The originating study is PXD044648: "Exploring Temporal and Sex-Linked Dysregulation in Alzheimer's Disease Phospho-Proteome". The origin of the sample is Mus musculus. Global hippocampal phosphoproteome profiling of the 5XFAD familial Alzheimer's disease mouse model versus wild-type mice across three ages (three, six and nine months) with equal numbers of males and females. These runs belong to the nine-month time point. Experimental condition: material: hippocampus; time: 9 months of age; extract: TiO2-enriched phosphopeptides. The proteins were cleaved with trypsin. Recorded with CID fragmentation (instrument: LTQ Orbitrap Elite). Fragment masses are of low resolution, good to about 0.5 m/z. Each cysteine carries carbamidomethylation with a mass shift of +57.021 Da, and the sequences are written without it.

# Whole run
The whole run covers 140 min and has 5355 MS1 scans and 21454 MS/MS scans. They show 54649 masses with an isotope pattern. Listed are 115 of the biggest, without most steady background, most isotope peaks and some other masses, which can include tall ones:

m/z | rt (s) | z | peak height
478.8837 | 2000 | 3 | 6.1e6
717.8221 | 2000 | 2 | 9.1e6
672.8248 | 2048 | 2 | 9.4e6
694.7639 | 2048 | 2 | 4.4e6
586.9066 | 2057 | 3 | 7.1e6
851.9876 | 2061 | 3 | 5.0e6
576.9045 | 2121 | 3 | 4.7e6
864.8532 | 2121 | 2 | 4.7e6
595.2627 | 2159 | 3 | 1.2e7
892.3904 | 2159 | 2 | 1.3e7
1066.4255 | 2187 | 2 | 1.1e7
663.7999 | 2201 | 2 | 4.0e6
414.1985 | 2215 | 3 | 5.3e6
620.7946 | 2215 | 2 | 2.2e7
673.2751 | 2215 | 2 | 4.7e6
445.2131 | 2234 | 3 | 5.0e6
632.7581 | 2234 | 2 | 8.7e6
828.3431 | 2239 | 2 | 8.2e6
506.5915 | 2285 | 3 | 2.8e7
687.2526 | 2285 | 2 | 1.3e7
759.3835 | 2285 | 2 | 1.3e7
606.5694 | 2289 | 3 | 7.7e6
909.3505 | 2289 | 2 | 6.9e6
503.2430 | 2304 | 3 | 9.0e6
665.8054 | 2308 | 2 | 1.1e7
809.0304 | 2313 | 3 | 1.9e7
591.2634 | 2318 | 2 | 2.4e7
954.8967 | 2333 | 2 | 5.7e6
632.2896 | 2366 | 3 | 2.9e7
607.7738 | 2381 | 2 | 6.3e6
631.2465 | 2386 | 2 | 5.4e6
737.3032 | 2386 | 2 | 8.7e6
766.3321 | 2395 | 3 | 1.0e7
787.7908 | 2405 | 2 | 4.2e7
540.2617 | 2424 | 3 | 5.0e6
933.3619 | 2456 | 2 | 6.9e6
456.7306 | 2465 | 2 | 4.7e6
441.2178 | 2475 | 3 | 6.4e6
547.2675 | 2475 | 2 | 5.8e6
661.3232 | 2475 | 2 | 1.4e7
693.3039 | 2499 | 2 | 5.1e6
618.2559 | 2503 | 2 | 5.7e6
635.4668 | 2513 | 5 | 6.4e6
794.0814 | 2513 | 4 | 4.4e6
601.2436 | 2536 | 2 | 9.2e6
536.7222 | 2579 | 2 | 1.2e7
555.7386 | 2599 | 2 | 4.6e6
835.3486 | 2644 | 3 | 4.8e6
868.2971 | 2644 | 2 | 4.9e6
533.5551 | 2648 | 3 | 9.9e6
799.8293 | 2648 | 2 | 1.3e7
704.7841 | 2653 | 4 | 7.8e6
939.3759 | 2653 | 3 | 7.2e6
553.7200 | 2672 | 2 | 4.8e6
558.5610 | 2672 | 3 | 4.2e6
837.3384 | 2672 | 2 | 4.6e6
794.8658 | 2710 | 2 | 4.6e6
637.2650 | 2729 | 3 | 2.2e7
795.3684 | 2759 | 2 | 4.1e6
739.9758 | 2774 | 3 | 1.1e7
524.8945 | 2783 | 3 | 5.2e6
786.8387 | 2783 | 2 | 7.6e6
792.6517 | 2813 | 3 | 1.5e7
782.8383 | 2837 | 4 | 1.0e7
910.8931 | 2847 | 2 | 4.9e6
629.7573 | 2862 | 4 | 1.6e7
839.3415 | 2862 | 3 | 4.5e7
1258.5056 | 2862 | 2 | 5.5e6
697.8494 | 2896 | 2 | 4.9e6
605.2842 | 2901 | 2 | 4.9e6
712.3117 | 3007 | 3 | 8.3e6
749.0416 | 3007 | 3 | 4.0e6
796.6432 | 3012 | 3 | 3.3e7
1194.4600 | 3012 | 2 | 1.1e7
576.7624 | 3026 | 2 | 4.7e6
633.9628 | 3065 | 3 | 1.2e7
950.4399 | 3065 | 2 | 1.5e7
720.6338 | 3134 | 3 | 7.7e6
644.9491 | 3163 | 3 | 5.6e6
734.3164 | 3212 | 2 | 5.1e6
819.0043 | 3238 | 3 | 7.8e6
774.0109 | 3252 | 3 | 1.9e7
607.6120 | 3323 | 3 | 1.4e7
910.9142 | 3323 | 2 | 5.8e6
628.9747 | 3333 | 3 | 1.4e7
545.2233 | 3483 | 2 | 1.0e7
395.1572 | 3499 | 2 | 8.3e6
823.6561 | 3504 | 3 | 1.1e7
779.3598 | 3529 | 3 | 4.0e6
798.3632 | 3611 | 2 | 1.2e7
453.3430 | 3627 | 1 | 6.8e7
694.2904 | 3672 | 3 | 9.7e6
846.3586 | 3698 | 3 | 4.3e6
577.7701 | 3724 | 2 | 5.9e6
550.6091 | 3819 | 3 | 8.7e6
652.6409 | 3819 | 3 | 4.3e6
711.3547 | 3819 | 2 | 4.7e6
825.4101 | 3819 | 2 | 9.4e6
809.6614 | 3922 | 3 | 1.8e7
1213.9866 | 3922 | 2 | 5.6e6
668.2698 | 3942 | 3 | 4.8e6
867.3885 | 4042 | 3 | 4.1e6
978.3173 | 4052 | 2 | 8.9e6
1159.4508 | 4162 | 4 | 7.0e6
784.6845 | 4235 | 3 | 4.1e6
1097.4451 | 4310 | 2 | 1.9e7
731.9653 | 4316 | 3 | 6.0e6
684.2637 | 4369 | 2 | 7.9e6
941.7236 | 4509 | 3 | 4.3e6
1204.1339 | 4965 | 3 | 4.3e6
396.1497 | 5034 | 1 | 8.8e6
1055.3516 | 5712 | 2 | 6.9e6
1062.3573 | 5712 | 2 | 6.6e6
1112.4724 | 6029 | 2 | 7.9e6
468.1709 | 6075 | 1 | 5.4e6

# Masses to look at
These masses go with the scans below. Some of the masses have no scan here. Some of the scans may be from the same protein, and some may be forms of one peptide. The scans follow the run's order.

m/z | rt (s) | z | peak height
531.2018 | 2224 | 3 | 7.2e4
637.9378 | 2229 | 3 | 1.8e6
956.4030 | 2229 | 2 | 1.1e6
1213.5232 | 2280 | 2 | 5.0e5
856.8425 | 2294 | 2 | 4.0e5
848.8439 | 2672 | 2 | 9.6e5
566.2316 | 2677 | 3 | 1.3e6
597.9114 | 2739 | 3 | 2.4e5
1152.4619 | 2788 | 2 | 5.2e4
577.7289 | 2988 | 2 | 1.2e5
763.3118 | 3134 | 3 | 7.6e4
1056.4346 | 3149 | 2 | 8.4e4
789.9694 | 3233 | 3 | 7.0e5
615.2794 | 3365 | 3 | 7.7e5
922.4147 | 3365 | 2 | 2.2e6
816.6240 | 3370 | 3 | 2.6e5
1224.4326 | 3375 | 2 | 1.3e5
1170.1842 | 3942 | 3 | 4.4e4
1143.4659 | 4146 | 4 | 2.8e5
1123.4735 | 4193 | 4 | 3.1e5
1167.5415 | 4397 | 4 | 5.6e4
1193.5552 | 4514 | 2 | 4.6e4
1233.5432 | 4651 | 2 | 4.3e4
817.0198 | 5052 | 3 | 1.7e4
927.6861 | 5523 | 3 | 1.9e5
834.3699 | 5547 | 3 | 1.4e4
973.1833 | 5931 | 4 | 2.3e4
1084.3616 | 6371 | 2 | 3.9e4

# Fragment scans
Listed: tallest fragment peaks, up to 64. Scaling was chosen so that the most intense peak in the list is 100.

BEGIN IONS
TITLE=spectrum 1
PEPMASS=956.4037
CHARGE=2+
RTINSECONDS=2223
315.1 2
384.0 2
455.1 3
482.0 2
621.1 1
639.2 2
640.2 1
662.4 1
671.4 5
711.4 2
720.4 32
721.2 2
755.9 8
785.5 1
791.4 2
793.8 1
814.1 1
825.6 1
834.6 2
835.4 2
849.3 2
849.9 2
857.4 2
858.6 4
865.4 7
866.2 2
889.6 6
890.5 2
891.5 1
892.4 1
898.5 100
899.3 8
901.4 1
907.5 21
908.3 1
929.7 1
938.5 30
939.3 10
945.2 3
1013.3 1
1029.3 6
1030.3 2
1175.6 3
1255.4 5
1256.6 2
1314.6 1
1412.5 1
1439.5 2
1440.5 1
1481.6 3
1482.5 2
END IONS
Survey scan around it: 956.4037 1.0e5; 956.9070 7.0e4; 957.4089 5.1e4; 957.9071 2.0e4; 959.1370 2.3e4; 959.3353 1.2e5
Interpretation: ENSAAPS(+79.97)PGRPQSAS(+79.97)PAK
Estimated confidence: highly likely, 95%
Other possibilities: none
From: Paralemmin-1 (Palm, Q9Z0P4)
Interpreted peaks: 639.2 [b7-H3PO4], 720.4 [y13++], 755.9 [y14++], 865.4 [y8], 866.2 [y8 iso1], 907.5 [prec-H3PO4++], 1029.3 [b10-H2O], 1175.6 [y11], 1255.4 [b12-NH3], 1256.6 [b12-NH3 iso1], 1439.5 [y13], 1440.5 [y13 iso1]

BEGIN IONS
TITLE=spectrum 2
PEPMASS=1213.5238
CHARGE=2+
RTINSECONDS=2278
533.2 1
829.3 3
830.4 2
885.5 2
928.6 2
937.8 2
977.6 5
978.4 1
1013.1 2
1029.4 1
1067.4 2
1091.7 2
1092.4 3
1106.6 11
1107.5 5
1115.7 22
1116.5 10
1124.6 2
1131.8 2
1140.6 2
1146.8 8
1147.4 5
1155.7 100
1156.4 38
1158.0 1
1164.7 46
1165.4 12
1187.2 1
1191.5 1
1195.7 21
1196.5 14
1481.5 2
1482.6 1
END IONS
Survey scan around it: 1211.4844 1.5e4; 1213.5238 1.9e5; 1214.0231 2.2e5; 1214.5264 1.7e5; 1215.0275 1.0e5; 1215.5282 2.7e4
Interpretation: ENSAAPS(+79.97)PGRPQSAS(+79.97)PAKEEQK
Estimated confidence: more likely than not, 65%
Other possibilities: ENSAAPSPGRPQS(+79.97)AS(+79.97)PAKEEQK (less likely, 20%)
From: Paralemmin-1 (Palm, Q9Z0P4)
Interpreted peaks (top candidate): 829.3 [y7], 830.4 [y7 iso1], 928.6 [y17-H3PO4++], 977.6 [y17++], 1013.1 [y18++], 1029.4 [b10-H2O], 1092.4 [y20++], 1116.5 [a11], 1164.7 [prec-H3PO4++]

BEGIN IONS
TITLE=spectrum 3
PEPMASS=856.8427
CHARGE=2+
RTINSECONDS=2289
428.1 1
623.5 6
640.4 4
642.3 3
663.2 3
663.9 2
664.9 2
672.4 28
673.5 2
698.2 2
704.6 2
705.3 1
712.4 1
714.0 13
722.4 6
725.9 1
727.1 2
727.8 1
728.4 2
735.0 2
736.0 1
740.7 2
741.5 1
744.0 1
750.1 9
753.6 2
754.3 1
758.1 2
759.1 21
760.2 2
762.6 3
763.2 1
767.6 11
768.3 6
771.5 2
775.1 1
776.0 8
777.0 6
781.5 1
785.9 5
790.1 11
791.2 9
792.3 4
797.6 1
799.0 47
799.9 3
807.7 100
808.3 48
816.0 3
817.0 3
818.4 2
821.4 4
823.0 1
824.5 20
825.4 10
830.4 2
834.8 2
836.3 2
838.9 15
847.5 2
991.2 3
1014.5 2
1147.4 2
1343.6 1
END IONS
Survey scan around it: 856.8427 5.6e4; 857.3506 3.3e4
Interpretation: TST(+79.97)PVRS(+79.97)PGGSTMM(+15.99)K
Estimated confidence: more likely than not, 75%
Other possibilities: T(+79.97)STPVRS(+79.97)PGGSTM(+15.99)MK (less likely, 5%); T(+79.97)STPVRS(+79.97)PGGSTMM(+15.99)K (less likely, 5%)
From: Paralemmin-1 (Palm, Q9Z0P4)
Interpreted peaks (top candidate): 623.5 [y12-H3PO4++], 672.4 [y12++], 714.0 [y13-H3PO4++], 722.4 [b6], 807.7 [prec-H3PO4++], 824.5 [y8], 825.4 [y8 iso1], 991.2 [y9]

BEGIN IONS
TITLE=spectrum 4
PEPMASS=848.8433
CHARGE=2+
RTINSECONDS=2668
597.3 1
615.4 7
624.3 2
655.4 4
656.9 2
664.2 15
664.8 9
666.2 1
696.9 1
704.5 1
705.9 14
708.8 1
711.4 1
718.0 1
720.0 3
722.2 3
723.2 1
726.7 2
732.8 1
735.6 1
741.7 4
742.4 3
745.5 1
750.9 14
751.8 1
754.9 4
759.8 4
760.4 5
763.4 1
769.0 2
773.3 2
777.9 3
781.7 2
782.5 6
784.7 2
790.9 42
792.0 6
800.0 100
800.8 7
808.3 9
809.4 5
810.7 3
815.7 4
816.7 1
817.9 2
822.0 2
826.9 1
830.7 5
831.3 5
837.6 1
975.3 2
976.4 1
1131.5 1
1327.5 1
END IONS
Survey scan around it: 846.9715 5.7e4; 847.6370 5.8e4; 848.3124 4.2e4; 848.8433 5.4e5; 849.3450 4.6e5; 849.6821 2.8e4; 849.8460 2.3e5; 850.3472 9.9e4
Interpretation: TST(+79.97)PVRS(+79.97)PGGSTMMK
Estimated confidence: highly likely, 85%
Other possibilities: TST(+79.97)PVRSPGGS(+79.97)TMMK (less likely, 5%)
From: Paralemmin-1 (Palm, Q9Z0P4)
Interpreted peaks (top candidate): 615.4 [y12-H3PO4++], 624.3 [b6-H3PO4], 664.2 [y12++], 705.9 [y13-H3PO4++], 722.2 [b6], 723.2 [b6 iso1], 754.9 [y13++], 800.0 [prec-H3PO4++], 808.3 [y8], 809.4 [y8 iso1], 975.3 [y9], 976.4 [y9 iso1]

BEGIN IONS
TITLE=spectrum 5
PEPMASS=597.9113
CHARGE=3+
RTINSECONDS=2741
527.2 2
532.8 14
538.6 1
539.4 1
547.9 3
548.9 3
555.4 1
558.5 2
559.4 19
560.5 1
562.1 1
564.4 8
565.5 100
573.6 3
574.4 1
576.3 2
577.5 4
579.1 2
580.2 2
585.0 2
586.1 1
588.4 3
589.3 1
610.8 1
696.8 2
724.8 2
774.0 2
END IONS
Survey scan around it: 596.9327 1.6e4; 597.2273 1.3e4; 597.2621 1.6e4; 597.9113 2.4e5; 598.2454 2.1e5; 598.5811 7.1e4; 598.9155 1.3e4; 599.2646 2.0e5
Interpretation: GWRPS(+79.97)SREDS(+79.97)VEAR
Estimated confidence: about even, 45%
Other possibilities: GWRPSS(+79.97)REDS(+79.97)VEAR (about even, 40%)
From: Chromogranin-A (Chga, P26339)
Interpreted peaks (top candidate): 564.4 [y9++], 565.5 [prec-H3PO4+++], 576.3 [b9++], 696.8 [y11++], 724.8 [b12-H3PO4++]

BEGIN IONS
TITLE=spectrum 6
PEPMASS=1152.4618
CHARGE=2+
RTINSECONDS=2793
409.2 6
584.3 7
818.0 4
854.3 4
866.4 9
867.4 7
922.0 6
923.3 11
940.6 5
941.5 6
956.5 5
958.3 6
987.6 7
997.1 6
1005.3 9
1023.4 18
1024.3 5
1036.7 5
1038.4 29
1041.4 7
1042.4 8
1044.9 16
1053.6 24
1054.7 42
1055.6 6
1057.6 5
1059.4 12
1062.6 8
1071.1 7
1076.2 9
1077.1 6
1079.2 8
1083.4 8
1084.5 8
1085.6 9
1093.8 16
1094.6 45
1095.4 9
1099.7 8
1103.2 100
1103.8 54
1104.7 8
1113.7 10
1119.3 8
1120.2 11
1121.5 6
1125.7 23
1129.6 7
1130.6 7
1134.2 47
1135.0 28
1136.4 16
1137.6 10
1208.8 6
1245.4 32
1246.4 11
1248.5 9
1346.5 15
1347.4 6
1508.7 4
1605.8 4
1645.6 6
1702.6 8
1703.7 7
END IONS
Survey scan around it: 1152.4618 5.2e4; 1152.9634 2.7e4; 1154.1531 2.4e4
Interpretation: EENQTGPTTTPS(+79.97)DTQDLDM(+15.99)K
Estimated confidence: more likely than not, 75%
Other possibilities: EENQTGPTTTPSDT(+79.97)QDLDM(+15.99)K (less likely, 10%)
From: Paralemmin-1 (Palm, Q9Z0P4)
Interpreted peaks (top candidate): 409.2 [y3], 584.3 [b5-H2O], 866.4 [y7], 941.5 [b9-NH3], 958.3 [b9], 1023.4 [y18++], 1041.4 [b10-H2O], 1042.4 [b10-NH3], 1059.4 [b10], 1079.2 [y19-H2O++], 1103.2 [prec-H3PO4++], 1245.4 [y10], 1246.4 [y10 iso1], 1248.5 [y11-H3PO4], 1346.5 [y11], 1347.4 [y11 iso1], 1645.6 [y14], 1702.6 [y15], 1703.7 [y15 iso1]

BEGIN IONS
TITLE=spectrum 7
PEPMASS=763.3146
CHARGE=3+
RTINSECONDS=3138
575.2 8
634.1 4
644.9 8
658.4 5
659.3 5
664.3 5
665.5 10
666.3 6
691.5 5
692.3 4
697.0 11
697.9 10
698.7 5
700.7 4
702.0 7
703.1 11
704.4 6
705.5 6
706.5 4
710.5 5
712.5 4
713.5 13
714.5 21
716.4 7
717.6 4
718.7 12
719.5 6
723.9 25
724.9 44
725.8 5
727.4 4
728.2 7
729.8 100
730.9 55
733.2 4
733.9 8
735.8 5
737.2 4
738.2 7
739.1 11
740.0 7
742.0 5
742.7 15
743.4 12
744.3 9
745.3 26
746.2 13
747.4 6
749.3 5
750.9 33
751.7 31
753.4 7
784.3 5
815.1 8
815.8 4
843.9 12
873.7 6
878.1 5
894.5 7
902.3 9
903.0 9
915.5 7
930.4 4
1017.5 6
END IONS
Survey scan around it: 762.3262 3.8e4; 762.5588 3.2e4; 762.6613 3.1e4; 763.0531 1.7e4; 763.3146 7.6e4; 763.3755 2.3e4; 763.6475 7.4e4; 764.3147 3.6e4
Interpretation: EENQTGPTTT(+79.97)PSDTQDLDMK
Estimated confidence: about even, 55%
Other possibilities: EENQTGPTT(+79.97)TPSDTQDLDMK (less likely, 20%)
From: Paralemmin-1 (Palm, Q9Z0P4), if the peptide is right
Interpreted peaks (top candidate): 659.3 [b6], 749.3 [y6], 843.9 [y15++]

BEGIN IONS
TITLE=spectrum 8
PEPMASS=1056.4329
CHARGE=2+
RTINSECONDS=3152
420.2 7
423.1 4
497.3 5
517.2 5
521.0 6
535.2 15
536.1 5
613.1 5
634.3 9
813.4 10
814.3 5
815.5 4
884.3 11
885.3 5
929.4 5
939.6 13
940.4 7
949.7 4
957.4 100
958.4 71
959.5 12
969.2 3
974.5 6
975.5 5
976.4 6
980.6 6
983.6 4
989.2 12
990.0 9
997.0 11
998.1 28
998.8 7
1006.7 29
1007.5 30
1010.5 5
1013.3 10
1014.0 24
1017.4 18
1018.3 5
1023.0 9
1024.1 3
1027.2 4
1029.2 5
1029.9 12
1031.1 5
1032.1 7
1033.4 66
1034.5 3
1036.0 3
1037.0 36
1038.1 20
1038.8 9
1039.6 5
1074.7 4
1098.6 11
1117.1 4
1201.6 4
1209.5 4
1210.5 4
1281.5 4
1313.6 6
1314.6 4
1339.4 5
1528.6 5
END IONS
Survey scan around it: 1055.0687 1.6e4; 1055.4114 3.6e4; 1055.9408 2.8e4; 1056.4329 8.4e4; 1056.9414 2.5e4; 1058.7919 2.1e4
Interpretation: QS(+79.97)SVTSQSQDVASLSS(+79.97)PSR as its M+1 isotope
Estimated confidence: less likely, 20%
Other possibilities: QSS(+79.97)VTSQSQDVASLSS(+79.97)PSR as its M+1 isotope (less likely, 20%); Q(+0.98)S(+79.97)SVTSQSQDVASLSS(+79.97)PSR (less likely, 15%); QS(+79.97)SVTSQSQDVASLSSPS(+79.97)R as its M+1 isotope (less likely, 5%)
From: Calcium-transporting ATPase (Atp2b2, S4R1C4), if the peptide is right
Interpreted peaks (top candidate): 613.1 [y5], 813.4 [y7], 814.3 [y7 iso1], 815.5 [y15++], 884.3 [y8], 1013.3 [b9], 1098.6 [y10], 1281.5 [b12-NH3], 1313.6 [y12], 1314.6 [y12 iso1], 1528.6 [y14]

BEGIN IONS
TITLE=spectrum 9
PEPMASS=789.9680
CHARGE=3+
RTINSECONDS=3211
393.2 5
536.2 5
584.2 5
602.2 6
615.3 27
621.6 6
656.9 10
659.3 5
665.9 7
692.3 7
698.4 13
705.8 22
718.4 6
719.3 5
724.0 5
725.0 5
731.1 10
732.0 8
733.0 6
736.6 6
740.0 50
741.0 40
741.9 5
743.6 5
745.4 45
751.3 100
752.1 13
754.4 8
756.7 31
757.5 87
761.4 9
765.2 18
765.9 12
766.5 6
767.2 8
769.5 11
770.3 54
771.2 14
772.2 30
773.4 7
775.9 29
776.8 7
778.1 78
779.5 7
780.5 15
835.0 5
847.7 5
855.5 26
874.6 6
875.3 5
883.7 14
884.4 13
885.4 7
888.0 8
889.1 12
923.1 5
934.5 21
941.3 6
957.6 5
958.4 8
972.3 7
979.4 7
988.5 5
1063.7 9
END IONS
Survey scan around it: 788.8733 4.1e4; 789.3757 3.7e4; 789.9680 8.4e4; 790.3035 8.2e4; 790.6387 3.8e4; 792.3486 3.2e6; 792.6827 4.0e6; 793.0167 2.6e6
Interpretation: EENQTGPTTT(+79.97)PS(+79.97)DTQDLDMK
Estimated confidence: about even, 60%
Other possibilities: EENQTGPTTT(+79.97)PSDT(+79.97)QDLDMK (less likely, 30%)
From: Paralemmin-1 (Palm, Q9Z0P4)
Interpreted peaks (top candidate): 393.2 [y3], 584.2 [b5-H2O], 602.2 [b5], 615.3 [y10++], 656.9 [y11-H3PO4++], 659.3 [b6], 705.8 [y11++], 757.5 [prec-H3PO4+++], 761.4 [b14-H3PO4++], 835.0 [y15-H3PO4++], 855.5 [y14++], 883.7 [y15++], 934.5 [y16++], 958.4 [b9], 988.5 [b17++]

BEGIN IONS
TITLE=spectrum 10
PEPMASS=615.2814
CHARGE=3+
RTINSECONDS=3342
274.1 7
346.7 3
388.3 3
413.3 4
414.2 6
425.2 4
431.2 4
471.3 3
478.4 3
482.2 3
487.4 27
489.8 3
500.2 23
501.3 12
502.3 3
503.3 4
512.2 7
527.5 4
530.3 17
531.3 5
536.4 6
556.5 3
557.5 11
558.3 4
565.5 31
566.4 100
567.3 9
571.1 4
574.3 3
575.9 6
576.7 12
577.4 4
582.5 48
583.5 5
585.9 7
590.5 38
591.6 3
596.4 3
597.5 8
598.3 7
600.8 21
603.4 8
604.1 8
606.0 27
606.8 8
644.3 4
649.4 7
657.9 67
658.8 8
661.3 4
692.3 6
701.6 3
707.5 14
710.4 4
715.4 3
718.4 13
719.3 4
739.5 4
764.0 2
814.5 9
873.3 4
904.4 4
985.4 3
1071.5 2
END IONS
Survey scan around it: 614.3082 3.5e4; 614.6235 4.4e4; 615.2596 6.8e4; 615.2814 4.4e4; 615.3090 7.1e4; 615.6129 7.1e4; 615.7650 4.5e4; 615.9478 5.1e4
Interpretation: SETLVNAQQT(+79.97)PLGT(+79.97)PK
Estimated confidence: almost certain, 99%
Other possibilities: none
From: Paralemmin-1 (Palm, Q9Z0P4)
Interpreted peaks: 388.3 [y7-H3PO4++], 425.2 [y3], 431.2 [b4], 482.2 [y4], 512.2 [b5-H2O], 530.3 [b5], 531.3 [b5 iso1], 565.5 [y9++], 576.7 [b10++ or b11-H3PO4++], 582.5 [prec-H3PO4+++], 600.8 [y10++], 644.3 [b6], 657.9 [y11++], 661.3 [b13-H3PO4++], 692.3 [y6], 707.5 [y12++], 715.4 [b7], 764.0 [y13++], 814.5 [y14++], 873.3 [y7]

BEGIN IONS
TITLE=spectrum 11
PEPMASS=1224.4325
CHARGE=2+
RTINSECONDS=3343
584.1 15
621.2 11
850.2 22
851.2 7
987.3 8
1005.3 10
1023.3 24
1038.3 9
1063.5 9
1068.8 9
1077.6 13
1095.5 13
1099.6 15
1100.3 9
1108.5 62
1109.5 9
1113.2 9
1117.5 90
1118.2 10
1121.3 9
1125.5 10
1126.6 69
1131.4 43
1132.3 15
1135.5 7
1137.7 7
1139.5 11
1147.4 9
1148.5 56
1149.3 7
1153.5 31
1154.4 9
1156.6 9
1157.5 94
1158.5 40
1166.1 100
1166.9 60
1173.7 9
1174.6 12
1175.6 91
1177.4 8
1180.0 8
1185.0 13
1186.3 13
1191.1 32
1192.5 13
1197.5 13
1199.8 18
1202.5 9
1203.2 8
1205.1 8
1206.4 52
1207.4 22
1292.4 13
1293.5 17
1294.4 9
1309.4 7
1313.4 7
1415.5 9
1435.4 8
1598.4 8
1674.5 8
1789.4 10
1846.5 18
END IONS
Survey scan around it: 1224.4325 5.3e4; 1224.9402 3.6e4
Interpretation: unknown

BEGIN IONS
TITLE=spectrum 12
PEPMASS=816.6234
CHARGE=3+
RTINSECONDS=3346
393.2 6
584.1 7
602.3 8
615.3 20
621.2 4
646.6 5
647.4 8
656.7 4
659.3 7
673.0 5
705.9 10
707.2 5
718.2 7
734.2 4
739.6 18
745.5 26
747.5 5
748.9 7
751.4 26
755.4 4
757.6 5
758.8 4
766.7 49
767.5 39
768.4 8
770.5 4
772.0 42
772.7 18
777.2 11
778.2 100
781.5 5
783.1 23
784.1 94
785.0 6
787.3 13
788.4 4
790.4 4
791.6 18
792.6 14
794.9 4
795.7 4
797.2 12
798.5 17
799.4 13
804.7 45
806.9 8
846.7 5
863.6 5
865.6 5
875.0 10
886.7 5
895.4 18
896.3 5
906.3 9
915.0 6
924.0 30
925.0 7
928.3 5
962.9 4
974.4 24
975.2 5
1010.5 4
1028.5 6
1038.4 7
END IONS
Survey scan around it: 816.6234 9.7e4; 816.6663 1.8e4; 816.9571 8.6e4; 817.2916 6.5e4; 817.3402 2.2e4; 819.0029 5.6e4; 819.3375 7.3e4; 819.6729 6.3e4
Interpretation: EENQTGPT(+79.97)TT(+79.97)PS(+79.97)DTQDLDMK
Estimated confidence: less likely, 35%
Other possibilities: EENQTGPT(+79.97)TT(+79.97)PSDT(+79.97)QDLDMK (less likely, 25%); EENQTGPTT(+79.97)T(+79.97)PS(+79.97)DTQDLDMK (less likely, 15%); EENQTGPTT(+79.97)T(+79.97)PSDT(+79.97)QDLDMK (less likely, 10%)
From: Paralemmin-1 (Palm, Q9Z0P4)
Interpreted peaks (top candidate): 393.2 [y3], 602.3 [b5], 615.3 [y10++], 621.2 [y5], 659.3 [b6], 705.9 [y11++], 784.1 [prec-H3PO4+++], 875.0 [y15-H3PO4++], 895.4 [y14++], 924.0 [y15++], 974.4 [y16++]

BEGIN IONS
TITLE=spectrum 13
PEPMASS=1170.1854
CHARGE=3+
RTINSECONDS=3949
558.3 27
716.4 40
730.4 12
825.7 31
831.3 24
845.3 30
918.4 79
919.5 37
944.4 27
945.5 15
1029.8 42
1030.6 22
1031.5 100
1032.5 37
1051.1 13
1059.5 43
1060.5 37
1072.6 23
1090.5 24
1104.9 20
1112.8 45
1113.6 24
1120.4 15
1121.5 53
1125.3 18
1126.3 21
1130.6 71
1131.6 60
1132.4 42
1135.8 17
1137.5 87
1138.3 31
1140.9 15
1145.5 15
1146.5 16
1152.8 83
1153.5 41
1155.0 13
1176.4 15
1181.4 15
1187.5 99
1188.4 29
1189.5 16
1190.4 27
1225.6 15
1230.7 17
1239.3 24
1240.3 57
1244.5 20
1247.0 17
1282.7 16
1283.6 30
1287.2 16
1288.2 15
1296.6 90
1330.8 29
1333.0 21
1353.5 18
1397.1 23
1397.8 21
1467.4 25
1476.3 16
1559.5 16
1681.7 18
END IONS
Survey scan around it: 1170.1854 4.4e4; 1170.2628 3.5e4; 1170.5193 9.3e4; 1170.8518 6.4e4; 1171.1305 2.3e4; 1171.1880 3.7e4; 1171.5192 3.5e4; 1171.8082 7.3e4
Interpretation: REESPMDVDQPS(+79.97)PSAQDTQSIVISDGTPQGEK
Estimated confidence: highly likely, 90%
Other possibilities: REESPMDVDQPSPS(+79.97)AQDTQSIVISDGTPQGEK (less likely, 5%)
From: E3 ubiquitin-protein ligase HUWE1 (Huwe1, Q7TMY8)
Interpreted peaks (top candidate): 558.3 [y5], 716.4 [y7], 730.4 [b6], 831.3 [y8], 845.3 [b7], 918.4 [y9], 919.5 [y9 iso1], 944.4 [b8], 945.5 [b8 iso1], 1029.8 [y20++], 1031.5 [y10], 1032.5 [y10 iso1], 1059.5 [b9], 1112.8 [y22-H3PO4++ or y21++], 1130.6 [y11], 1131.6 [y11 iso1], 1137.5 [prec-H3PO4+++], 1187.5 [b10], 1188.4 [b10 iso1], 1190.4 [b21++ or b22-H3PO4++], 1225.6 [y23++], 1230.7 [b22-H2O++], 1287.2 [b23-H2O++], 1330.8 [y13 or b24-H2O++], 1333.0 [y25++], 1397.1 [b25++], 1467.4 [b27-H2O++], 1476.3 [b27++], 1681.7 [b31++]

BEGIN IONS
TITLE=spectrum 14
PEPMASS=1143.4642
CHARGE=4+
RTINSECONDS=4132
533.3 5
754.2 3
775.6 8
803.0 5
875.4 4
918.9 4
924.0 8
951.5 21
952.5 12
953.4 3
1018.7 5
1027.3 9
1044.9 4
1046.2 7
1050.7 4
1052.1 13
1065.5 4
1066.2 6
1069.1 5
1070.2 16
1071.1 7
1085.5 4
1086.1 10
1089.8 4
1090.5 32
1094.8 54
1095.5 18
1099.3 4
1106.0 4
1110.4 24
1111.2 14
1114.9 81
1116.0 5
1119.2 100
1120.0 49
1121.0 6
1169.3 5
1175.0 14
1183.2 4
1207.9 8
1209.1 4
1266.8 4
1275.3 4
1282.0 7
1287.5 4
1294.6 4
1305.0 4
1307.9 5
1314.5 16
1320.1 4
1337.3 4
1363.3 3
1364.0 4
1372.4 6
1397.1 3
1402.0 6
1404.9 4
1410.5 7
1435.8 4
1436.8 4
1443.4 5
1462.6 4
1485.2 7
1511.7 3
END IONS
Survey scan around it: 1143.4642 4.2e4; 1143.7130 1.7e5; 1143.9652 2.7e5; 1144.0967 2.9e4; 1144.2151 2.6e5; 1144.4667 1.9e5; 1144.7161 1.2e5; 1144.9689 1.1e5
Interpretation: KDVPLGPEDPKEEDGS(+79.97)FDYS(+79.97)DEDNKPLQGS(+79.97)QTS(+79.97)LDGTIK
Estimated confidence: less likely, 25%
Other possibilities: KDVPLGPEDPKEEDGS(+79.97)FDYS(+79.97)DEDNKPLQGSQT(+79.97)S(+79.97)LDGTIK (less likely, 10%); KDVPLGPEDPKEEDGS(+79.97)FDYS(+79.97)DEDNKPLQGS(+79.97)QT(+79.97)SLDGTIK (less likely, 10%); KDVPLGPEDPKEEDGS(+79.97)FDY(+79.97)SDEDNKPLQGS(+79.97)QTS(+79.97)LDGTIK (less likely, 5%)
From: Neurofascin (Nfasc, Q810U3), if the peptide is right
Interpreted peaks (top candidate): 533.3 [y5], 775.6 [b14++], 924.0 [y16++], 951.5 [b9], 952.5 [b9 iso1], 1027.3 [b27-H3PO4+++], 1070.2 [b28-H3PO4+++], 1119.2 [prec-H3PO4++++], 1314.5 [b23-H3PO4++ or b34-H3PO4+++], 1462.6 [y25-H3PO4++], 1511.7 [y25++]

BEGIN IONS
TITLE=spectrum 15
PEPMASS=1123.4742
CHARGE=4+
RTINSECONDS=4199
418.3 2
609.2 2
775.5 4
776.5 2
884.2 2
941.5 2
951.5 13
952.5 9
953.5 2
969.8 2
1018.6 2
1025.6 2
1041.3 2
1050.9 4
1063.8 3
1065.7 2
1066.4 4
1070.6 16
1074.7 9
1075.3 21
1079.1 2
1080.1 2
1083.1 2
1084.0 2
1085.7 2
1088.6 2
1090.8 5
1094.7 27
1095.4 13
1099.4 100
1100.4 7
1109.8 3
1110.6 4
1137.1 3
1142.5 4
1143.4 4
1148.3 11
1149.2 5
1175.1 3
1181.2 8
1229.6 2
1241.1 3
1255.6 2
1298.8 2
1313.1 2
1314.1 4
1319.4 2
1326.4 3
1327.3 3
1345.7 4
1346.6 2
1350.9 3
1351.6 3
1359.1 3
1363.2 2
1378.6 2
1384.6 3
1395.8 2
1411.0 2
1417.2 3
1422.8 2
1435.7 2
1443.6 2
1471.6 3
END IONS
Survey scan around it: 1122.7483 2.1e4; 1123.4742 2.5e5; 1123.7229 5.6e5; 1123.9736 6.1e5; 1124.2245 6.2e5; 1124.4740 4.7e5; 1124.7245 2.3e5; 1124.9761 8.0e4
Interpretation: no peptide assigned

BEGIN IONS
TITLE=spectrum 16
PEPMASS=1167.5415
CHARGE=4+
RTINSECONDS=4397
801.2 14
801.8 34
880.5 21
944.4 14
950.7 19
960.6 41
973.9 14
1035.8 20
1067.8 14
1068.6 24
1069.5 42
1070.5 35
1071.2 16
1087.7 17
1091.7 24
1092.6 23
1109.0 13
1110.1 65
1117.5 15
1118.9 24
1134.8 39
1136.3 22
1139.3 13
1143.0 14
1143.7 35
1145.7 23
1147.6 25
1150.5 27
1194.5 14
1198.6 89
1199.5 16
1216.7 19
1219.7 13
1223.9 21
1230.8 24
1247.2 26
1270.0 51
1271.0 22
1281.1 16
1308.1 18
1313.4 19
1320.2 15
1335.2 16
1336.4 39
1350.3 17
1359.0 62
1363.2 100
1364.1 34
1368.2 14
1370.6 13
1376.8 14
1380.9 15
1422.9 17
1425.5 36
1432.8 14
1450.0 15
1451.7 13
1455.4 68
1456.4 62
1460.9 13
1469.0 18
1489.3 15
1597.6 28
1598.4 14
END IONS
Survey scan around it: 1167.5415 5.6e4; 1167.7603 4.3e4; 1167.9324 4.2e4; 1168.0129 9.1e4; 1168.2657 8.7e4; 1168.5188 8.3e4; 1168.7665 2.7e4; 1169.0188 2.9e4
Interpretation: no peptide assigned

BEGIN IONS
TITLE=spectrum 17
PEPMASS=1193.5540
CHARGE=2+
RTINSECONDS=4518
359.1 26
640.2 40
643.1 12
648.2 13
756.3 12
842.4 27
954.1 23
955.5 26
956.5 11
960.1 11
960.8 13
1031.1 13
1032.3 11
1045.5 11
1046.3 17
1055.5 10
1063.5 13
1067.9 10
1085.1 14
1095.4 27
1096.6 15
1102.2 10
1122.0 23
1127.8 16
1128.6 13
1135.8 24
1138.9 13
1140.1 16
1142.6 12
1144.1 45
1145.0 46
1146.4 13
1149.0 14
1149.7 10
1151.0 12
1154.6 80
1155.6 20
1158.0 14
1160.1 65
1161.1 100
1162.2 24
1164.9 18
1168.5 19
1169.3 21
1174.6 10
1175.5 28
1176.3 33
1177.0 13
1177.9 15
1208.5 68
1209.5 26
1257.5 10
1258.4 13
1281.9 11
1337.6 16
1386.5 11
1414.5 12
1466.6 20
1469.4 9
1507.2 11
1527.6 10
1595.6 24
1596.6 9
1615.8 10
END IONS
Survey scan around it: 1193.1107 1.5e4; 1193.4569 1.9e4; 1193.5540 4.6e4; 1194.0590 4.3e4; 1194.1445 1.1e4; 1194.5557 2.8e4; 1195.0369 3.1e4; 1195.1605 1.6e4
Interpretation: QS(+79.97)PSPTLEEEPGVLSDPALPDK
Estimated confidence: more likely than not, 70%
Other possibilities: QSPS(+79.97)PTLEEEPGVLSDPALPDK (less likely, 25%)
From: 3',5'-cyclic-AMP phosphodiesterase 4A (Pde4a, O89084)
Interpreted peaks (top candidate): 359.1 [y3], 640.2 [y6], 842.4 [y8], 954.1 [y18++], 955.5 [y9], 956.5 [y9 iso1], 1145.0 [prec-H3PO4++], 1208.5 [y12], 1209.5 [y12 iso1], 1258.4 [b11-NH3], 1337.6 [y13], 1414.5 [b13-NH3], 1466.6 [y14], 1527.6 [b14-NH3], 1595.6 [y15], 1596.6 [y15 iso1]

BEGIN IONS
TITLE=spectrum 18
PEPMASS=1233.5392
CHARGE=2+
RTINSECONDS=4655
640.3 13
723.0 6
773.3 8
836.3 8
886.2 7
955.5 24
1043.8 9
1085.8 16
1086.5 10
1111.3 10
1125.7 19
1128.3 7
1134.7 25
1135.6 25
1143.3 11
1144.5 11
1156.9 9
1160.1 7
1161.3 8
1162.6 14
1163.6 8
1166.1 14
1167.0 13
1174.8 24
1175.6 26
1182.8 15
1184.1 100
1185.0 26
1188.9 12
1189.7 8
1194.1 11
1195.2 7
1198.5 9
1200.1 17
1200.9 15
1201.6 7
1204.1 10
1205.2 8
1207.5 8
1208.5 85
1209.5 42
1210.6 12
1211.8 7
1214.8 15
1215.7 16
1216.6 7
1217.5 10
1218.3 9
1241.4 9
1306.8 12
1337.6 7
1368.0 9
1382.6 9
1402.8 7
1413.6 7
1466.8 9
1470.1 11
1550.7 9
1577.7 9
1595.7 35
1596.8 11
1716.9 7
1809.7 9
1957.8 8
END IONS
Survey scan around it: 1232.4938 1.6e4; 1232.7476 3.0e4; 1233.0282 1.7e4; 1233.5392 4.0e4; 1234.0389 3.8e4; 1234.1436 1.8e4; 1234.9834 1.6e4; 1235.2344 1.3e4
Interpretation: QS(+79.97)PS(+79.97)PTLEEEPGVLSDPALPDK
Estimated confidence: about even, 50%
Other possibilities: QS(+79.97)PSPT(+79.97)LEEEPGVLSDPALPDK (less likely, 25%); QSPS(+79.97)PT(+79.97)LEEEPGVLSDPALPDK (less likely, 15%)
From: 3',5'-cyclic-AMP phosphodiesterase 4A (Pde4a, O89084)
Interpreted peaks (top candidate): 640.3 [y6], 773.3 [b7-H3PO4], 955.5 [y9], 1111.3 [b9-H2O], 1184.1 [prec-H3PO4++], 1208.5 [y12], 1209.5 [y12 iso1], 1241.4 [b10-NH3], 1337.6 [y13], 1413.6 [b13-H3PO4], 1466.8 [y14], 1577.7 [y15-H2O], 1595.7 [y15], 1596.8 [y15 iso1], 1809.7 [y17 or b16-NH3]

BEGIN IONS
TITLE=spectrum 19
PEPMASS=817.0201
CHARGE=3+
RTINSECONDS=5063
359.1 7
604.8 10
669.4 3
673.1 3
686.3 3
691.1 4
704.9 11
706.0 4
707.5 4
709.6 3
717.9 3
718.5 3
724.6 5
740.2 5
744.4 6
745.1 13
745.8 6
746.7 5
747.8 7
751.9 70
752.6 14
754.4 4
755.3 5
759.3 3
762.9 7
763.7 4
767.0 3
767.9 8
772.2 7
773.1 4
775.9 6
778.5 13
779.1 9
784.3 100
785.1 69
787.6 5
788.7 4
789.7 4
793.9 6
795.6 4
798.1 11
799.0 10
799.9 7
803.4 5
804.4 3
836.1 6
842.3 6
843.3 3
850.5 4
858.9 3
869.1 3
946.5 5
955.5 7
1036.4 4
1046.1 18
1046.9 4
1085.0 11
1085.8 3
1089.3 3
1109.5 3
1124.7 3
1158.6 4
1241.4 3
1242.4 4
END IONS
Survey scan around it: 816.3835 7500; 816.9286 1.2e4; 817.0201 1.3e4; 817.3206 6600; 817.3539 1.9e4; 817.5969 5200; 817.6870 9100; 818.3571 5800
Interpretation: (-17.03)-QS(+79.97)PS(+79.97)PTLEEEPGVLSDPALPDK
Estimated confidence: more likely than not, 75%
Other possibilities: (-17.03)-QS(+79.97)PSPT(+79.97)LEEEPGVLSDPALPDK (less likely, 10%); (-17.03)-QSPS(+79.97)PT(+79.97)LEEEPGVLSDPALPDK (less likely, 5%)
From: 3',5'-cyclic-AMP phosphodiesterase 4A (Pde4a, O89084)
Interpreted peaks (top candidate): 359.1 [y3], 604.8 [y12++], 669.4 [y13++], 784.3 [prec-H3PO4+++], 798.1 [y15++], 842.3 [y8], 843.3 [y8 iso1], 955.5 [y9], 1046.1 [b19++], 1241.4 [b10]

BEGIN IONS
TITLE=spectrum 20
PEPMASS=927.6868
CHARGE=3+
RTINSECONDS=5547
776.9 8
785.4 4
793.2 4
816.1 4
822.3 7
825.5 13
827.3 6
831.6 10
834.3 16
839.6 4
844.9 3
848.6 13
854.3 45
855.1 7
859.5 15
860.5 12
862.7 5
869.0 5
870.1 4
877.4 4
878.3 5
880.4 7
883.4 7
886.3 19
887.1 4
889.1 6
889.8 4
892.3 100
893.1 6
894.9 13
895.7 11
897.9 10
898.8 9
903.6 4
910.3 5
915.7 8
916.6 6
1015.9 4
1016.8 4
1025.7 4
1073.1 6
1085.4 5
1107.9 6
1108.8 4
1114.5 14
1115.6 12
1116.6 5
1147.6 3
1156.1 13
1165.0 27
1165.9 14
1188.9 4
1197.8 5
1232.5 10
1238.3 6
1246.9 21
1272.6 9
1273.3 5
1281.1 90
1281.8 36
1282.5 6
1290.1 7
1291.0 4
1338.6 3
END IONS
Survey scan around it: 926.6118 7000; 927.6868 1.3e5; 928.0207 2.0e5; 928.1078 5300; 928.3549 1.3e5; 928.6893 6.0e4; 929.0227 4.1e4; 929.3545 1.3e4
Interpretation: DKEETEGNES(+79.97)S(+79.97)EATS(+79.97)PVNAIYSLA
Estimated confidence: about even, 40%
Other possibilities: DKEETEGNES(+79.97)SEAT(+79.97)S(+79.97)PVNAIYSLA (less likely, 5%); DKEET(+79.97)EGNES(+79.97)SEATS(+79.97)PVNAIYSLA (less likely, 5%); DKEETEGNESS(+79.97)EAT(+79.97)S(+79.97)PVNAIYSLA (less likely, 5%)
From: Neurofascin (Nfasc, Q810U3), if the peptide is right
Interpreted peaks (top candidate): 785.4 [b14-H3PO4++], 825.5 [b14-H2O++], 834.3 [b14++], 869.0 [b15-H3PO4++], 886.3 [b8-NH3], 1114.5 [y10], 1115.6 [y10 iso1], 1156.1 [b20-H2O++], 1165.0 [b20++], 1246.9 [b21++], 1281.1 [b22-H2O++]

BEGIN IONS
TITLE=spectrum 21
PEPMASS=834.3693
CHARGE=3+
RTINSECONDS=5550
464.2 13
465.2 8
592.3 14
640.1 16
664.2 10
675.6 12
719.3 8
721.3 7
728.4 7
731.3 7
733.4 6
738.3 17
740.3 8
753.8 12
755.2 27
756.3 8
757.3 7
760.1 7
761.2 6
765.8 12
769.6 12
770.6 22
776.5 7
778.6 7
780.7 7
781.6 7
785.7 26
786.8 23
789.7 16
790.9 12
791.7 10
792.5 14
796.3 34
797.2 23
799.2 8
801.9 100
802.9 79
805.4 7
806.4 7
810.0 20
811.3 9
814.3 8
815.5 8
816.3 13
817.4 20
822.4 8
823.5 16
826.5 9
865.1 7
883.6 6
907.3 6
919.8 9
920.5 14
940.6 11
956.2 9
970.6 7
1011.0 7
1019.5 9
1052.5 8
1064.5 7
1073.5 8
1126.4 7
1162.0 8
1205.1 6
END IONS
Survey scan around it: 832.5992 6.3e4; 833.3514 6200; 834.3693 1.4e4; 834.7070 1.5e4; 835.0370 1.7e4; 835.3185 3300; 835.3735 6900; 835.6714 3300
Interpretation: no confident match

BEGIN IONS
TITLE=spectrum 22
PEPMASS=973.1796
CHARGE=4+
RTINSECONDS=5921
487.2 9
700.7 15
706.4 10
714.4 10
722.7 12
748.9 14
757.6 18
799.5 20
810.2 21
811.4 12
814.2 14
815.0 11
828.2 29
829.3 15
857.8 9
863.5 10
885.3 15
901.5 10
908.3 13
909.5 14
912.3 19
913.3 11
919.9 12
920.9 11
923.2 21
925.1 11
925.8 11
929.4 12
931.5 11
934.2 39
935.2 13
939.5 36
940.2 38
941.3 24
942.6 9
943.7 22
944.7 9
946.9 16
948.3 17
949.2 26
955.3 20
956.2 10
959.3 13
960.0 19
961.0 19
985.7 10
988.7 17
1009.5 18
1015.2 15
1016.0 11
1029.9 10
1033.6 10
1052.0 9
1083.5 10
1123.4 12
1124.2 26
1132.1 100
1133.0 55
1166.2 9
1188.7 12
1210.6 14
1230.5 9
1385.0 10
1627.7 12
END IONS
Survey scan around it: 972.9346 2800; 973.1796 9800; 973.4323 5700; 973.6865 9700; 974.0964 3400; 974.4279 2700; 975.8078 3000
Interpretation: ESGLDYYPPSQ(+0.98)YLLPVLEQDGAENT(+79.97)QDSPDGPASR
Estimated confidence: about even, 45%
Other possibilities: ESGLDYYPPSQYLLPVLEQDGAENTQDS(+79.97)PDGPASR as its M+1 isotope (less likely, 20%); ESGLDYYPPSQYLLPVLEQDGAENT(+79.97)QDSPDGPASR as its M+1 isotope (less likely, 15%); ESGLDYYPPSQYLLPVLEQDGAEN(+0.98)T(+79.97)QDSPDGPASR (less likely, 5%)
From: E3 ubiquitin-protein ligase LRSAM1 (Lrsam1, Q80ZI6)
Interpreted peaks (top candidate): 487.2 [y5], 810.2 [b7-H2O], 811.4 [b7-H2O iso1], 828.2 [b7], 829.3 [b7 iso1], 901.5 [y9], 960.0 [b17-H2O++], 1033.6 [b18++], 1083.5 [y20++], 1132.1 [y21++], 1188.7 [y22++], 1210.6 [y11], 1627.7 [b14]

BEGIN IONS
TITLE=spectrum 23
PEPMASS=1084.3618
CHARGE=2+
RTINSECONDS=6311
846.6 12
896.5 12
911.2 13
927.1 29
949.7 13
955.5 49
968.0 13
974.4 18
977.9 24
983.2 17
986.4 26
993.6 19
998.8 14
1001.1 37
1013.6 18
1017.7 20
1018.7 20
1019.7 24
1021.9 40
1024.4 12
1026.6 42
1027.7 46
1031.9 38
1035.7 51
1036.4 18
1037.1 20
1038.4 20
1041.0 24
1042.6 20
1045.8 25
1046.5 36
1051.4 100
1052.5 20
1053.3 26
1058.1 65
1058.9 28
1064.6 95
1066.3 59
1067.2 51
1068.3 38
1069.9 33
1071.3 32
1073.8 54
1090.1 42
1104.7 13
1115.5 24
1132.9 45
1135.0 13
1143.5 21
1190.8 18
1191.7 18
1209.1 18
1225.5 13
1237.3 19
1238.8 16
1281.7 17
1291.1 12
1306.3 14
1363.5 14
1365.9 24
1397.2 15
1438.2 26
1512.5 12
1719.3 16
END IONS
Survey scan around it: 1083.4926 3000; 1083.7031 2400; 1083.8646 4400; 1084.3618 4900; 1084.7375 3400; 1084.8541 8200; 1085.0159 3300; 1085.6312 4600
Interpretation: unassigned

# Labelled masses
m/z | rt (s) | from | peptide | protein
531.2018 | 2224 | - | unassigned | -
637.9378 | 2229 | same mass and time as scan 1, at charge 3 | ENSAAPS(+79.97)PGRPQSAS(+79.97)PAK | Palm
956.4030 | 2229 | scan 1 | ENSAAPS(+79.97)PGRPQSAS(+79.97)PAK | Palm
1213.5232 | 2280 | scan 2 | ENSAAPS(+79.97)PGRPQSAS(+79.97)PAKEEQK (site uncertain) | Palm
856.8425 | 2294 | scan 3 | TST(+79.97)PVRS(+79.97)PGGSTMM(+15.99)K (site uncertain) | Palm
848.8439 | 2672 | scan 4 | TST(+79.97)PVRS(+79.97)PGGSTMMK (site uncertain) | Palm
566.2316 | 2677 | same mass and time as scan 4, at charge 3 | TST(+79.97)PVRS(+79.97)PGGSTMMK (site uncertain) | Palm
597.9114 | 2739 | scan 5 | GWRPS(+79.97)SREDS(+79.97)VEAR (site uncertain) | Chga
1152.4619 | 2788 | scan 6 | EENQTGPTTTPS(+79.97)DTQDLDM(+15.99)K (site uncertain) | Palm
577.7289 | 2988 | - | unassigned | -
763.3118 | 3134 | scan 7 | EENQTGPTTT(+79.97)PSDTQDLDMK (uncertain) | Palm, if the peptide is right
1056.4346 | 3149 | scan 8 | QS(+79.97)SVTSQSQDVASLSS(+79.97)PSR as its M+1 isotope (only a guess) | Atp2b2, if the peptide is right
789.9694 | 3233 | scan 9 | EENQTGPTTT(+79.97)PS(+79.97)DTQDLDMK (site uncertain) | Palm
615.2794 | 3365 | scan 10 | SETLVNAQQT(+79.97)PLGT(+79.97)PK | Palm
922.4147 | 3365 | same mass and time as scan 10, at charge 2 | SETLVNAQQT(+79.97)PLGT(+79.97)PK | Palm
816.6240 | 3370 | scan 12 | EENQTGPT(+79.97)TT(+79.97)PS(+79.97)DTQDLDMK (site uncertain) | Palm
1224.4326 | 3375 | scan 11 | unassigned | -
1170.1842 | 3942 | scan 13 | REESPMDVDQPS(+79.97)PSAQDTQSIVISDGTPQGEK (site uncertain) | Huwe1
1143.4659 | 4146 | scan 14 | KDVPLGPEDPKEEDGS(+79.97)FDYS(+79.97)DEDNKPLQGS(+79.97)QTS(+79.97)LDGTIK (only a guess) | Nfasc, if the peptide is right
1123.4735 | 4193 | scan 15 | unassigned | -
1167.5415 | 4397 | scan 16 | unassigned | -
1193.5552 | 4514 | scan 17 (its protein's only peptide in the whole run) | QS(+79.97)PSPTLEEEPGVLSDPALPDK (site uncertain) | Pde4a (rests on one peptide)
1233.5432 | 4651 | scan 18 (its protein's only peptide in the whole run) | QS(+79.97)PS(+79.97)PTLEEEPGVLSDPALPDK (site uncertain) | Pde4a (rests on one peptide)
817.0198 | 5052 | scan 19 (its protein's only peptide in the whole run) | (-17.03)-QS(+79.97)PS(+79.97)PTLEEEPGVLSDPALPDK (site uncertain) | Pde4a (rests on one peptide)
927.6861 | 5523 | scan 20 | DKEETEGNES(+79.97)S(+79.97)EATS(+79.97)PVNAIYSLA (only a guess) | Nfasc, if the peptide is right
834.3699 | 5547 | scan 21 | unassigned | -
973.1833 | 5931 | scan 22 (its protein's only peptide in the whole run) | ESGLDYYPPSQ(+0.98)YLLPVLEQDGAENT(+79.97)QDSPDGPASR (modification uncertain) | Lrsam1 (rests on one peptide)
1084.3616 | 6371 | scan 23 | unassigned | -

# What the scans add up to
- Scans 1, 2, 3, 4, 6, 9, 10 and 12: 5 peptides of Paralemmin-1 (Palm, Q9Z0P4). These scans cover residues 110-147, 151-165 and 354-373 of its 383 residues. Scan 7 may belong here too.